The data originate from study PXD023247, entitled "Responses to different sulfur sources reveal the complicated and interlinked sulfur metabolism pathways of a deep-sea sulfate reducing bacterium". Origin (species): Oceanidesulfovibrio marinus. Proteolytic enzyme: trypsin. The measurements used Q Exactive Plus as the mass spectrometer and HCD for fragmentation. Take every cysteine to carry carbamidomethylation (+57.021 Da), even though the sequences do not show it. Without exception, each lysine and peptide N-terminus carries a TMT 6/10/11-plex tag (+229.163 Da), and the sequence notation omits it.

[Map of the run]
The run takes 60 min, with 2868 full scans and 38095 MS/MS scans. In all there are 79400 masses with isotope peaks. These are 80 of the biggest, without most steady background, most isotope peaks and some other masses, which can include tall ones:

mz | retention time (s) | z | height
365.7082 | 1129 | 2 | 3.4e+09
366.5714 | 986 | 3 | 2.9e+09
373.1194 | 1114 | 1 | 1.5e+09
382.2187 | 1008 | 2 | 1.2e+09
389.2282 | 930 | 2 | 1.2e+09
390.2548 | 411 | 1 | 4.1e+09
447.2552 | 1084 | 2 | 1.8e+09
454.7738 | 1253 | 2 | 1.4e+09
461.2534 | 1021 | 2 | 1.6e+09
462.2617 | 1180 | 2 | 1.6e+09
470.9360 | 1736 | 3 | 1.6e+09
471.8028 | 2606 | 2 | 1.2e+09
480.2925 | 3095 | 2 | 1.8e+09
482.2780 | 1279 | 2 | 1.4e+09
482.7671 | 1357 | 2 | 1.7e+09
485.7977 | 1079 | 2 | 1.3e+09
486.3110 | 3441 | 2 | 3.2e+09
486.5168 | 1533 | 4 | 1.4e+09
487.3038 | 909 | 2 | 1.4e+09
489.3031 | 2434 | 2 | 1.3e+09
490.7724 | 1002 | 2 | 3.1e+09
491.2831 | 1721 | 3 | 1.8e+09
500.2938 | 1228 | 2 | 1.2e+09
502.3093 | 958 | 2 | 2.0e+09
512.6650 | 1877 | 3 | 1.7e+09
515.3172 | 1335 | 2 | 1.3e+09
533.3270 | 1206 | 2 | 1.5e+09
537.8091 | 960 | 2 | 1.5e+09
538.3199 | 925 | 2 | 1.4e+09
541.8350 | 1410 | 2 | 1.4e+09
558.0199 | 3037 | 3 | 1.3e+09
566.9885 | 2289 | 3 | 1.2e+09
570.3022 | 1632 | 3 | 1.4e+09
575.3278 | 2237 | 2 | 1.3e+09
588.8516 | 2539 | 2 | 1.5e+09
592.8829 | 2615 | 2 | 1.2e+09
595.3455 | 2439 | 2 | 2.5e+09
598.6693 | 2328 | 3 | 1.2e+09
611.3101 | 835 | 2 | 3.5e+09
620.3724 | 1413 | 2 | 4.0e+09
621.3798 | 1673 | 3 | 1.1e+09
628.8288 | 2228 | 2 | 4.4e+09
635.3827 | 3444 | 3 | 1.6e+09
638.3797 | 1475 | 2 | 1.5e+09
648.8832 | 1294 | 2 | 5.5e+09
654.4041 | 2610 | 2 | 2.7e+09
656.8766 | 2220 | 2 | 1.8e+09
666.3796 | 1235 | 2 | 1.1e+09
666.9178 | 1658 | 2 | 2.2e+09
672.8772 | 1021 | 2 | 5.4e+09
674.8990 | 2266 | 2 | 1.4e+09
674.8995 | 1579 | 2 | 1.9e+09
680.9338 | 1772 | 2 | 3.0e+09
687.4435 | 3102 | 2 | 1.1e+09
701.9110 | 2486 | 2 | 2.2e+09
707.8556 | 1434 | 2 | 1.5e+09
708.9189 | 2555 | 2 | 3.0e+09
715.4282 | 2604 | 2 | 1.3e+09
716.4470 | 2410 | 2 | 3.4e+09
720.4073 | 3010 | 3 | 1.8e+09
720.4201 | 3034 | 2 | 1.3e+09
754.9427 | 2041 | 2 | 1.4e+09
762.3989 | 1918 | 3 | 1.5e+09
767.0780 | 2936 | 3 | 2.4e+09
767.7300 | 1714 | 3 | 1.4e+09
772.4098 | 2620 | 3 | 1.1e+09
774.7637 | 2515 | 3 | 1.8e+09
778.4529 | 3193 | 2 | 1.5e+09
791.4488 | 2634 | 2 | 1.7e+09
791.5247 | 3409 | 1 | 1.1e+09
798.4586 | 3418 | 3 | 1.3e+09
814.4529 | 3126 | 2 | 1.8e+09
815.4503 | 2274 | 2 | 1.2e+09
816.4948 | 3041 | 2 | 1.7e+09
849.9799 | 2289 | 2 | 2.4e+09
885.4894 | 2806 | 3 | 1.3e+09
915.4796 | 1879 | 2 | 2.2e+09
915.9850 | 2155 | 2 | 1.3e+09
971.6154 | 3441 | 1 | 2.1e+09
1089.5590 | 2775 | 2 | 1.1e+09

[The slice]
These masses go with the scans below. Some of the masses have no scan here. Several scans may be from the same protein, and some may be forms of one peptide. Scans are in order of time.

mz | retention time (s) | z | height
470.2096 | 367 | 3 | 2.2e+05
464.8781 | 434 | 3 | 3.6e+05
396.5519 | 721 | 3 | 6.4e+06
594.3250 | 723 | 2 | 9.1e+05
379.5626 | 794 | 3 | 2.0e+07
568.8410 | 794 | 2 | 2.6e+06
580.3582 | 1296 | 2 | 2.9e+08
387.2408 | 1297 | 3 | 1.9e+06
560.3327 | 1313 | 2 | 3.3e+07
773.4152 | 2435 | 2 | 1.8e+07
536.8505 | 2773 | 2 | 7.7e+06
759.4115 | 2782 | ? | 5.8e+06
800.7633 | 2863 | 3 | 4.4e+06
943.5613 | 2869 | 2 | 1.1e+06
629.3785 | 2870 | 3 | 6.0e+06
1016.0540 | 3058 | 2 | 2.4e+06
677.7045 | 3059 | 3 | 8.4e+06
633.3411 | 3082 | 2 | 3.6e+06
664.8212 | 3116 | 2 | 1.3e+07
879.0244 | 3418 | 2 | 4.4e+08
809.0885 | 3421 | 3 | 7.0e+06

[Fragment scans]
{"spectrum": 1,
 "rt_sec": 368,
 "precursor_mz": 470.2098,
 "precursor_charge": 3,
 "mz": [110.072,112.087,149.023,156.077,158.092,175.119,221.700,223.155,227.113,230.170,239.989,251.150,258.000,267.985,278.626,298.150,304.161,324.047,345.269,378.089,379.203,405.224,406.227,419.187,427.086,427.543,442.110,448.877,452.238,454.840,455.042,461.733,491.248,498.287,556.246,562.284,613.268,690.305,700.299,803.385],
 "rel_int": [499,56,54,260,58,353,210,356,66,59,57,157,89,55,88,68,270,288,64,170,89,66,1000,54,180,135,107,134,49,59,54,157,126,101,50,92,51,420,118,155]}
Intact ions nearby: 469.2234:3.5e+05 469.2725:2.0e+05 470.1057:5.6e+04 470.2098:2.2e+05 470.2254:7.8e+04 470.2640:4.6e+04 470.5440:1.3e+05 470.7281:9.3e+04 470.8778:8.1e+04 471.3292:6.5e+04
Matched peaks: 110.07 is Imm-H; 112.09 is Imm-R-NH3; 158.09 is y1-NH3; 175.12 is y1; 230.17 is intact tag; 278.63 is y4(2+); 304.16 is y2; 406.23 is a2; 419.19 is y3; 448.88 is prec-CH4SO(3+); 491.25 is b3; 498.29 is b4-CH4SO; 556.25 is y4; 562.28 is b4; 613.27 is y5; 700.30 is y6
Potential peptides: {"GM[+15.9949]GAM[+15.9949]SGHDER": "99%"}
Protein: ATP-dependent zinc metalloprotease FtsH (ftsH, A0A6P1ZDY7)

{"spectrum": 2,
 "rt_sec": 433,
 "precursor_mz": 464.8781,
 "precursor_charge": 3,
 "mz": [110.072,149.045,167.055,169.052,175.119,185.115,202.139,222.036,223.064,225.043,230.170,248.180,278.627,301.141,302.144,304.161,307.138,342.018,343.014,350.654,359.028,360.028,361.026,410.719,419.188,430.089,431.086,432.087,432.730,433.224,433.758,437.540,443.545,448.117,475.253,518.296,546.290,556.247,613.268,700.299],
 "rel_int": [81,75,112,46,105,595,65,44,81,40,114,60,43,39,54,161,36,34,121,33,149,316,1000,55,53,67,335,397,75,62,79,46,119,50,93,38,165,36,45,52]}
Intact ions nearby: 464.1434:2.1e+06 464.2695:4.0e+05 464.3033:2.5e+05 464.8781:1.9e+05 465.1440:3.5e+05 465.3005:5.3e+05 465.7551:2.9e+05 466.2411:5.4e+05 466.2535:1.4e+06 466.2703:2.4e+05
Relative to scan 1, the neutral mass is about 16.00 Da lighter. Recurring here: scan 1's y1, y2, y3, y4, y4(2+), y5 and y6. Shifted by that mass: scan 1's b3 to 475.25, b4 to 546.29.
Matched peaks: 110.07 is Imm-H; 175.12 is y1; 230.17 is intact tag; 278.63 is y4(2+); 304.16 is y2; 307.14 is y5(2+); 350.65 is y6(2+); 419.19 is y3; 443.55 is prec-CH4SO(3+); 475.25 is b3; 518.30 is a4; 546.29 is b4; 556.25 is y4; 613.27 is y5; 700.30 is y6
Potential peptides: {"GMGAM[+15.9949]SGHDER": "99%"}
Protein: ATP-dependent zinc metalloprotease FtsH (ftsH, A0A6P1ZDY7)

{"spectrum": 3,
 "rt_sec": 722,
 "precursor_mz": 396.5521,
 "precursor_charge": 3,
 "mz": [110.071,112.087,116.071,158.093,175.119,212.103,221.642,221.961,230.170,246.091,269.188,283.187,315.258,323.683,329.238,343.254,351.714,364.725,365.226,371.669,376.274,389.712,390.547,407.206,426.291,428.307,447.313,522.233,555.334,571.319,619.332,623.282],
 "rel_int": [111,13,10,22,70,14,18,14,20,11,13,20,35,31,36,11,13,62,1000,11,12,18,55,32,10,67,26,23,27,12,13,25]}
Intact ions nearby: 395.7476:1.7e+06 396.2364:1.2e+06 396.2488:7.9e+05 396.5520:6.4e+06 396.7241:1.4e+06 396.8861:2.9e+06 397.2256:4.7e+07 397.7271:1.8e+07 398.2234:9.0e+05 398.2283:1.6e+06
Matched peaks: 110.07 is Imm-H; 112.09 is Imm-R-NH3; 158.09 is y1-NH3; 175.12 is y1; 230.17 is intact tag; 283.19 is b3(2+); 329.24 is b1; 371.67 is y6-H2O(2+); 390.55 is prec-H2O(3+); 407.21 is y3; 428.31 is b2; 522.23 is y4; 623.28 is y5
Potential peptides: {"VVHTDTMR": "99%"}
Protein: M23ase beta-sheet core domain-containing protein (E8L03_06150, A0ABX6NE69)

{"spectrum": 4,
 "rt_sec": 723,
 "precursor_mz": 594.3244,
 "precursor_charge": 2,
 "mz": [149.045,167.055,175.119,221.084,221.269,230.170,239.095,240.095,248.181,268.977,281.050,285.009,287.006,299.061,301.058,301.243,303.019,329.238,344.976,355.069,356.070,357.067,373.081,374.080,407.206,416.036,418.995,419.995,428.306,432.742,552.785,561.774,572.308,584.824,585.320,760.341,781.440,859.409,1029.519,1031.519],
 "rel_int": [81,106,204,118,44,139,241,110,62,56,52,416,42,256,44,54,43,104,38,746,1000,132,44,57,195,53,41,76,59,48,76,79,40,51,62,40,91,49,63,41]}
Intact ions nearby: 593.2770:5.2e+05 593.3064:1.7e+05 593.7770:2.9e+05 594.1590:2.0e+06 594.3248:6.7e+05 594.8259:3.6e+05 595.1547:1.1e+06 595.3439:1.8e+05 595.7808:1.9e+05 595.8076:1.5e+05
The same neutral mass as scan 3, in a different charge state and at about the same time. Recurring here: scan 3's b1, b2, y1 and y3.
Matched peaks: 175.12 is y1; 230.17 is intact tag; 301.24 is a1; 329.24 is b1; 407.21 is y3; 428.31 is b2; 432.74 is b6-H2O(2+); 585.32 is prec-H2O(2+); 760.34 is y6; 781.44 is b5; 859.41 is y7
Potential peptides: {"VVHTDTMR": "98%"}
Protein: M23ase beta-sheet core domain-containing protein (E8L03_06150, A0ABX6NE69)

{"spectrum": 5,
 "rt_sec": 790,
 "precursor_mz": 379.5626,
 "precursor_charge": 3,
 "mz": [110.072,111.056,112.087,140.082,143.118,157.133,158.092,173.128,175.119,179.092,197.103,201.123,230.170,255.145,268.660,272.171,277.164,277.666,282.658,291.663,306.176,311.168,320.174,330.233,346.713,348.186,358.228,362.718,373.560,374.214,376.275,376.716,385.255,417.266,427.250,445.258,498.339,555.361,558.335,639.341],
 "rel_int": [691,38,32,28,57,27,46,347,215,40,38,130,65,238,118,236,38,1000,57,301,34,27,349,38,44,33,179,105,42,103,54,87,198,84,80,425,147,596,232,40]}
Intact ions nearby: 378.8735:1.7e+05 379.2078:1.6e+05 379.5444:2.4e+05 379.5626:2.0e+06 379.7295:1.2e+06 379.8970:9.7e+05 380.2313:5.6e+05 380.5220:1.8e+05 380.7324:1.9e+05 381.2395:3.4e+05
Matched peaks: 110.07 is Imm-H; 112.09 is Imm-R-NH3; 158.09 is y1-NH3; 175.12 is y1; 230.17 is intact tag; 255.15 is y2-NH3; 272.17 is y2; 282.66 is b3-H2O(2+); 291.66 is b3(2+); 311.17 is b4-H2O(2+); 320.17 is b4(2+); 330.23 is a1; 346.71 is y6(2+); 358.23 is b1; 373.56 is prec-H2O(3+); 376.72 is b5(2+); 385.26 is y3; 417.27 is a2; 427.25 is b2-H2O; 445.26 is b2; 498.34 is y4; 555.36 is y5; 639.34 is b4
Potential peptides: {"QSHGIIPR": "99%"}
Protein: Efflux RND transporter permease subunit (E8L03_08480, A0ABX6NFZ6)

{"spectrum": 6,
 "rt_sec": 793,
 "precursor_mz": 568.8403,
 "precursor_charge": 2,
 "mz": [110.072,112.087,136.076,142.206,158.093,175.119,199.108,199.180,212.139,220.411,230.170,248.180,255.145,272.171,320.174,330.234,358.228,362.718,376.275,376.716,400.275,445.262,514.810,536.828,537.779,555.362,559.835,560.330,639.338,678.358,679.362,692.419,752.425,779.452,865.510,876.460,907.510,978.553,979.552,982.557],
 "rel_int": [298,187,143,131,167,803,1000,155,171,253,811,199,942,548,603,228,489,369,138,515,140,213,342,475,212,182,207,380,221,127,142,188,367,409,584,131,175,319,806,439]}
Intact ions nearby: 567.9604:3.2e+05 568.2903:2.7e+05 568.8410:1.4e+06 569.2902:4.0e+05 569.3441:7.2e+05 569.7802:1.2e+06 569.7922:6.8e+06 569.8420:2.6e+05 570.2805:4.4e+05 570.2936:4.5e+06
Same neutral mass as scan 5, at another charge and at about the same time. The peaks in common include scan 5's b1, b2, b4, b4(2+), b5(2+), y1, y2 and y5.
Matched peaks: 110.07 is Imm-H; 112.09 is Imm-R-NH3; 158.09 is y1-NH3; 175.12 is y1; 230.17 is intact tag; 255.15 is y2-NH3; 272.17 is y2; 320.17 is b4(2+); 330.23 is a1; 358.23 is b1; 376.72 is b5(2+); 445.26 is b2; 555.36 is y5; 559.84 is prec-H2O(2+); 560.33 is prec-NH3(2+); 639.34 is b4; 692.42 is y6; 752.43 is b5; 779.45 is y7; 865.51 is b6
Potential peptides: {"QSHGIIPR": "99%"}
Protein: Efflux RND transporter permease subunit (E8L03_08480, A0ABX6NFZ6)

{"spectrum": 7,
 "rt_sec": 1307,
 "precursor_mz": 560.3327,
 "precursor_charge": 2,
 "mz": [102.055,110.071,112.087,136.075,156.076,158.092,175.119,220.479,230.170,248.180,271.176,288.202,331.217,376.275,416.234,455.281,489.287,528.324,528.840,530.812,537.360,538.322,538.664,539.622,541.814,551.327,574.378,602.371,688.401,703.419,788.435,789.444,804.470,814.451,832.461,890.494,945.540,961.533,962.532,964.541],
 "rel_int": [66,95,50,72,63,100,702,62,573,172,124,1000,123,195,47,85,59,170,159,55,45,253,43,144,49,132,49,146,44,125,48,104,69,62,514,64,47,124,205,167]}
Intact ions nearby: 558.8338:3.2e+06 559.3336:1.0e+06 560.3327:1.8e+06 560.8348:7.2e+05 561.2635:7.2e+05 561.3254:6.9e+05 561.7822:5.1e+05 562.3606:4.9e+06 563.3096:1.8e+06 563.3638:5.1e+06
Matched peaks: 102.06 is Imm-E; 112.09 is Imm-R-NH3; 158.09 is y1-NH3; 175.12 is y1; 230.17 is intact tag; 271.18 is y2-NH3; 288.20 is y2; 331.22 is b1; 489.29 is b3; 551.33 is prec-H2O(2+); 574.38 is a4; 602.37 is b4; 688.40 is y6; 703.42 is b5; 789.44 is y7; 804.47 is a6; 814.45 is b6-H2O; 832.46 is b6; 945.54 is b7
Potential peptides: {"TTGITEIR": "99%"}
Protein: Efflux RND transporter permease subunit (E8L03_08480, A0ABX6NFZ6)

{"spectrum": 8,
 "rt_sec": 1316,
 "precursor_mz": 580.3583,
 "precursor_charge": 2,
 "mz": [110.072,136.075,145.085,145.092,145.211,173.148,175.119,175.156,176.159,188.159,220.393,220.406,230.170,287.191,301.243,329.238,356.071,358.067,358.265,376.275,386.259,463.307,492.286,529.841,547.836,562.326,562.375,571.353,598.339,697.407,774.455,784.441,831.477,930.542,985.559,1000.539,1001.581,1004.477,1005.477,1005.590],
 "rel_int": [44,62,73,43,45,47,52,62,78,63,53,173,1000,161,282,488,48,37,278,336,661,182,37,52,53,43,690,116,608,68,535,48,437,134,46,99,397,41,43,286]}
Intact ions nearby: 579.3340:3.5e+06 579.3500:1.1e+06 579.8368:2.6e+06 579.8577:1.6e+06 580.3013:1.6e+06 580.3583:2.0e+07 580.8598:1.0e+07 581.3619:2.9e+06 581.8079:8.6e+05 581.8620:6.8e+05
Matched peaks: 230.17 is intact tag; 301.24 is a1; 329.24 is b1; 358.27 is a2; 376.28 is y1; 386.26 is b2; 463.31 is y2; 562.38 is y3; 571.35 is prec-H2O(2+); 598.34 is b4; 697.41 is b5; 774.46 is y5; 784.44 is b6; 831.48 is y6
Potential peptides: {"VGPDVSK": "98%"}
Protein: ATP-dependent zinc metalloprotease FtsH (ftsH, A0A6P1ZDY7)

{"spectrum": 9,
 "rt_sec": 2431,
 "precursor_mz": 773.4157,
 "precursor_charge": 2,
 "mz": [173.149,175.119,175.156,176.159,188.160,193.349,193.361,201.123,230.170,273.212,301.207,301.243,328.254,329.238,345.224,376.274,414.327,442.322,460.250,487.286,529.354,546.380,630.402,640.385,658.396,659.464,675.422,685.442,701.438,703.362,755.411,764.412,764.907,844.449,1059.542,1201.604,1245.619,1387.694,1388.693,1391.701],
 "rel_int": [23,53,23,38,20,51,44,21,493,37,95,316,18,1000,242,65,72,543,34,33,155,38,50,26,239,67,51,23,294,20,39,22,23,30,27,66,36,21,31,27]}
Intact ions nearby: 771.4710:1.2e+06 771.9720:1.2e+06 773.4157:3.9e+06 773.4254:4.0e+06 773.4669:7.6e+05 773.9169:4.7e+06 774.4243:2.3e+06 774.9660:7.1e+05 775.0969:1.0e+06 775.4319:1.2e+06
Matched peaks: 175.12 is y1; 230.17 is intact tag; 273.21 is a1; 301.21 is b1; 345.22 is y3; 460.25 is y4; 487.29 is b2; 764.41 is prec-H2O(2+); 764.91 is prec-NH3(2+); 844.45 is b6; 1059.54 is y10; 1201.60 is b9; 1245.62 is y11
Potential peptides: {"AWGTQALEDIGR": "99%"}
Protein: LysR family transcriptional regulator (DQK91_17605, A0A6P1ZCC3)

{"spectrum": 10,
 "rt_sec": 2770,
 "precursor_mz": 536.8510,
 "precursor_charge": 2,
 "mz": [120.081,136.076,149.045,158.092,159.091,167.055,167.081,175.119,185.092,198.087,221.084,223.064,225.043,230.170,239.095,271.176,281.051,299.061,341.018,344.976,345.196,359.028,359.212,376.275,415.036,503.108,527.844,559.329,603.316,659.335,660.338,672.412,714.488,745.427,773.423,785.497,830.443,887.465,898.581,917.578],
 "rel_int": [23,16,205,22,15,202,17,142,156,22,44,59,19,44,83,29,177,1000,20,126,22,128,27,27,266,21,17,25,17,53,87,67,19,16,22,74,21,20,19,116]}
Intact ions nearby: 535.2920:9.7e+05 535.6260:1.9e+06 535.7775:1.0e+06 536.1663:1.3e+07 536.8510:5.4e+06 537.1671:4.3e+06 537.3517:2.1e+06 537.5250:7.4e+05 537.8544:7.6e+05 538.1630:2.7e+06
Matched peaks: 158.09 is y1-NH3; 175.12 is y1; 230.17 is intact tag; 271.18 is y2-NH3; 359.21 is b1; 527.84 is prec-H2O(2+); 672.41 is b4; 714.49 is y6; 785.50 is b5; 898.58 is b6
Potential peptides: {"ELTVLLR": "90%"}
Protein: M23ase beta-sheet core domain-containing protein (E8L03_06150, A0ABX6NE69)

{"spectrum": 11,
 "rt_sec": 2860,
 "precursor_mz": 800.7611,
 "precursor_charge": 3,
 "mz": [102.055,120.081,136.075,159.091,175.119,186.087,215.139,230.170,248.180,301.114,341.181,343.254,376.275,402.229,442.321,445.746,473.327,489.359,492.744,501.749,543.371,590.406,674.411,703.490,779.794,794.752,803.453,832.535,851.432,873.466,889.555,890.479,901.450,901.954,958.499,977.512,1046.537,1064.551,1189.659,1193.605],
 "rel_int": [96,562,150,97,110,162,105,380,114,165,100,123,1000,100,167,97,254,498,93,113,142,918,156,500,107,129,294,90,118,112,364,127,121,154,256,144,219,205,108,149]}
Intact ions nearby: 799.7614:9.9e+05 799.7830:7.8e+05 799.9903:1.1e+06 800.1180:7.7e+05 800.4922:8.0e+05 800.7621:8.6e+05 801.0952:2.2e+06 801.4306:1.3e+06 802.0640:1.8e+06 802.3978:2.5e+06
Matched peaks: 102.06 is Imm-E; 120.08 is Imm-F; 186.09 is int(GQ); 215.14 is int(IT); 230.17 is intact tag; 301.11 is int(N[+0.9840]GQ); 343.25 is b1; 376.28 is y1; 442.32 is b2; 489.36 is y2; 543.37 is b3; 590.41 is y3; 674.41 is b4; 703.49 is y4; 794.75 is prec-H2O(3+); 803.45 is b5; 832.54 is y5; 889.56 is y6; 890.48 is b6; 977.51 is b7; 1046.54 is b8-H2O; 1064.55 is b8; 1189.66 is y9; 1193.61 is b9-H2O
Potential peptides: {"LVTMESSSFN[+0.9840]GQGEITLK": "90%", "LVTMESSSFNGQ[+0.9840]GEITLK": "5%"}
Protein: Efflux RND transporter permease subunit (E8L03_08480, A0ABX6NFZ6)

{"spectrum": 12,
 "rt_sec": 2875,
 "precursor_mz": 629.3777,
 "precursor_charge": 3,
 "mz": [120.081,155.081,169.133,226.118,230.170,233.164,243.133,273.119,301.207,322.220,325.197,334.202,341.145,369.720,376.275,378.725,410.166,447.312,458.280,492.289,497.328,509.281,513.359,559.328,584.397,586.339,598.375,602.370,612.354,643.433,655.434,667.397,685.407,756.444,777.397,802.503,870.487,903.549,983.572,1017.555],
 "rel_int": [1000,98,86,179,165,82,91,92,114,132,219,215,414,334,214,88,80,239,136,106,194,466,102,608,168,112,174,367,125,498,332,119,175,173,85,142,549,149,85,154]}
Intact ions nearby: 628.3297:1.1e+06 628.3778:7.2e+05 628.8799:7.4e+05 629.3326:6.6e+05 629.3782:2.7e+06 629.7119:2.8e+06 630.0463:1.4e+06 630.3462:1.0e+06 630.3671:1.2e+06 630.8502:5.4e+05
Matched peaks: 120.08 is Imm-F; 226.12 is int(PGA); 230.17 is intact tag; 301.21 is b1; 322.22 is y4(2+); 341.15 is int(PGAD); 376.28 is y1; 447.31 is y2; 492.29 is y8(2+); 513.36 is b3; 584.40 is b4; 643.43 is y4; 655.43 is b5; 802.50 is b6; 903.55 is b7; 983.57 is y8
Potential peptides: {"ALVAAFTPGADPVAK": "99%"}
Protein: ATP-dependent zinc metalloprotease FtsH (ftsH, A0A6P1ZDY7)

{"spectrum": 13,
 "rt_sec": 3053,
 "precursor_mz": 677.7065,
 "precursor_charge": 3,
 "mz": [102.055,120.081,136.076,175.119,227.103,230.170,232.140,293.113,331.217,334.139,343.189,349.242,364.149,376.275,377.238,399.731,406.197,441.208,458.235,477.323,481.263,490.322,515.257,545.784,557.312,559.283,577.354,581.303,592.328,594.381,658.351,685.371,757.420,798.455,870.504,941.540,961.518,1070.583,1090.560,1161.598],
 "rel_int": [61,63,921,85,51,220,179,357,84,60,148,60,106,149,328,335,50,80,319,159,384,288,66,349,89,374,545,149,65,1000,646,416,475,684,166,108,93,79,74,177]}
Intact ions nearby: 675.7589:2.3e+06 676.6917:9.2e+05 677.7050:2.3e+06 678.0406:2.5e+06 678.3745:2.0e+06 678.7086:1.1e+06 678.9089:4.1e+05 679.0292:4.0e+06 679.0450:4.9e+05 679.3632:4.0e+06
Matched peaks: 102.06 is Imm-E; 136.08 is Imm-Y; 175.12 is y1; 227.10 is int(PE); 230.17 is intact tag; 232.14 is y2; 293.11 is int(YE); 331.22 is b1; 364.15 is int(YEA); 406.20 is int(LYE); 441.21 is y4-NH3; 458.24 is y4; 557.31 is b3; 559.28 is y5; 658.35 is y6; 685.37 is b4; 757.42 is y7; 798.46 is b5; 870.50 is y8; 941.54 is y9; 961.52 is b6; 1070.58 is y10; 1090.56 is b7; 1161.60 is b8
Potential peptides: {"TPEQLYEALVVTPEGR": "99%"}
Protein: Efflux RND transporter permease subunit (E8L03_08480, A0ABX6NFZ6)

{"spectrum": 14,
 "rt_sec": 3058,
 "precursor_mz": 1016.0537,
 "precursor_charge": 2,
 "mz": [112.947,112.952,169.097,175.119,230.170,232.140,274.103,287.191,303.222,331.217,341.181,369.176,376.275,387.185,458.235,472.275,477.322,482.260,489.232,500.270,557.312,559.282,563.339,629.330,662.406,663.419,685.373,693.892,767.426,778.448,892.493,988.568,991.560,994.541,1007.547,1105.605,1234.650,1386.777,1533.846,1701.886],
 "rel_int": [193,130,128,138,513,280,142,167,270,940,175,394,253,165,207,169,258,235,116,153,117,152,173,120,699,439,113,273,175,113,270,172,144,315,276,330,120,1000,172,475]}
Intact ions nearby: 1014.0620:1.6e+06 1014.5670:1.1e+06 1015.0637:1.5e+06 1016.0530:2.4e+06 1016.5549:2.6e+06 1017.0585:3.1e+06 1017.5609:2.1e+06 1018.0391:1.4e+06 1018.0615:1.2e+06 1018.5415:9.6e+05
Same neutral mass as scan 13, in a different charge state and at about the same time. Shared peaks include scan 13's b1, b3, b4, y1, y2, y4 and y5.
Matched peaks: 175.12 is y1; 230.17 is intact tag; 232.14 is y2; 303.22 is a1; 331.22 is b1; 458.24 is y4; 557.31 is b3; 559.28 is y5; 685.37 is b4
Potential peptides: {"TPEQLYEALVVTPEGR": "90%"}
Protein: Efflux RND transporter permease subunit (E8L03_08480, A0ABX6NFZ6)

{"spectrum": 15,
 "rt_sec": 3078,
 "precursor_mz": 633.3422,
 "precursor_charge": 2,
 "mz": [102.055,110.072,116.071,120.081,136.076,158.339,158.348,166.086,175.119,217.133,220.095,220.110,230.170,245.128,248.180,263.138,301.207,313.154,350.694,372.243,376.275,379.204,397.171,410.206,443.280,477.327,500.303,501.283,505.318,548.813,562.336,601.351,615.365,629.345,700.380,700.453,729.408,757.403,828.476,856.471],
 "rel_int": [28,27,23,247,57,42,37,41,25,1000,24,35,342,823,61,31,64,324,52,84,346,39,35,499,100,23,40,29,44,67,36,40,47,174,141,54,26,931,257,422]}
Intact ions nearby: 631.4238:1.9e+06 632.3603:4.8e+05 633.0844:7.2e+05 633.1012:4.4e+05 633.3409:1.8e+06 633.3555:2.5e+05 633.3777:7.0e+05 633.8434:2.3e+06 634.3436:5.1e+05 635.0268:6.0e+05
Matched peaks: 102.06 is Imm-E; 120.08 is Imm-F; 166.09 is y1; 217.13 is int(PF-CO); 230.17 is intact tag; 245.13 is int(PF); 301.21 is b1; 313.15 is y2; 372.24 is b2; 410.21 is y3; 443.28 is b3; 500.30 is b4; 601.35 is a5; 629.35 is b5; 700.38 is b6; 729.41 is a7; 757.40 is b7; 828.48 is a8; 856.47 is b8
Potential peptides: {"AAAGEAGVPFF": "99%"}
Protein: ATP-dependent zinc metalloprotease FtsH (ftsH, A0A6P1ZDY7)

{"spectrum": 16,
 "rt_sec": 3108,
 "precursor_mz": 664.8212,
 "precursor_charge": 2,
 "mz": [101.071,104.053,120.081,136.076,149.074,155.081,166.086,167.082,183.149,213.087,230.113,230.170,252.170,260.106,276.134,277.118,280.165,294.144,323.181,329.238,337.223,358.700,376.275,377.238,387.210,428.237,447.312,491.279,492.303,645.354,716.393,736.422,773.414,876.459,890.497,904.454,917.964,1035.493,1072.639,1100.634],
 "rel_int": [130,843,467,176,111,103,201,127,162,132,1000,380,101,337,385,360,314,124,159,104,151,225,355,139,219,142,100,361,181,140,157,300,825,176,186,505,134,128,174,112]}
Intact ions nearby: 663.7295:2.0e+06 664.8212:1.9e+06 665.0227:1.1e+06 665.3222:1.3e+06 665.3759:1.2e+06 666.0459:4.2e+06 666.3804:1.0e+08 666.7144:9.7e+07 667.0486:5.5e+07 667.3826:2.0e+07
Matched peaks: 101.07 is Imm-Q; 104.05 is Imm-M; 120.08 is Imm-F; 155.08 is int(PG); 166.09 is y1; 230.17 is intact tag; 260.11 is int(MQ); 276.13 is y2-H2O; 277.12 is y2-NH3; 294.14 is y2; 377.24 is b1; 491.28 is b2; 645.35 is b4; 716.39 is b5; 773.41 is b6; 876.46 is a7; 904.45 is b7; 1035.49 is b8
Potential peptides: {"FNPGAGMMQF": "99%"}
Protein: ATP-dependent zinc metalloprotease FtsH (ftsH, A0A6P1ZDY7)

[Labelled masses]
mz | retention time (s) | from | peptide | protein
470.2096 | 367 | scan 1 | GM[+15.9949]GAM[+15.9949]SGHDER | ftsH
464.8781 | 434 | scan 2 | GMGAM[+15.9949]SGHDER | ftsH
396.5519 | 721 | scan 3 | VVHTDTMR | M23ase beta-sheet core domain-containing protein (A0ABX6NE69)
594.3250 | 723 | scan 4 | VVHTDTMR | M23ase beta-sheet core domain-containing protein (A0ABX6NE69)
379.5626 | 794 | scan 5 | QSHGIIPR | Efflux RND transporter permease subunit (A0ABX6NFZ6)
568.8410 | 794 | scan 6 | QSHGIIPR | Efflux RND transporter permease subunit (A0ABX6NFZ6)
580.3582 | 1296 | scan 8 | VGPDVSK | ftsH
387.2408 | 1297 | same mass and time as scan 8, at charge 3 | VGPDVSK | ftsH
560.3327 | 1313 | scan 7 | TTGITEIR | Efflux RND transporter permease subunit (A0ABX6NFZ6)
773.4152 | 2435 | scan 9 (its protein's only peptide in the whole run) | AWGTQALEDIGR | LysR family transcriptional regulator (A0A6P1ZCC3) (rests on one peptide)
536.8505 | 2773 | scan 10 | ELTVLLR | M23ase beta-sheet core domain-containing protein (A0ABX6NE69)
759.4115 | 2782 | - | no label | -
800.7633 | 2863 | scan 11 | LVTMESSSFN[+0.9840]GQGEITLK (site uncertain) | Efflux RND transporter permease subunit (A0ABX6NFZ6)
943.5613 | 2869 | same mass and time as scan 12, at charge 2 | ALVAAFTPGADPVAK | ftsH
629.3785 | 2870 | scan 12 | ALVAAFTPGADPVAK | ftsH
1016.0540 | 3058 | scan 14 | TPEQLYEALVVTPEGR | Efflux RND transporter permease subunit (A0ABX6NFZ6)
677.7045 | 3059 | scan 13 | TPEQLYEALVVTPEGR | Efflux RND transporter permease subunit (A0ABX6NFZ6)
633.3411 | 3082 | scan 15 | AAAGEAGVPFF | ftsH
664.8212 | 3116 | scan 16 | FNPGAGMMQF | ftsH
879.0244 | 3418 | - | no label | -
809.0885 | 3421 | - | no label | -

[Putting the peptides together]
- Scans 1, 2, 8, 12, 15 and 16: 5 peptides of ATP-dependent zinc metalloprotease FtsH (ftsH, A0A6P1ZDY7). These scans cover residues 100-106, 148-157, 227-237, 284-294 and 442-456 of its 652 residues.
- Scans 3, 4 and 10: 2 peptides of M23ase beta-sheet core domain-containing protein (E8L03_06150, A0ABX6NE69). These scans cover residues 109-115 and 352-359 of its 432 residues.
- Scans 5, 6, 7, 11, 13 and 14: 4 peptides of Efflux RND transporter permease subunit (E8L03_08480, A0ABX6NFZ6). These scans cover residues 77-94, 512-519, 778-793 and 806-813 of its 1060 residues.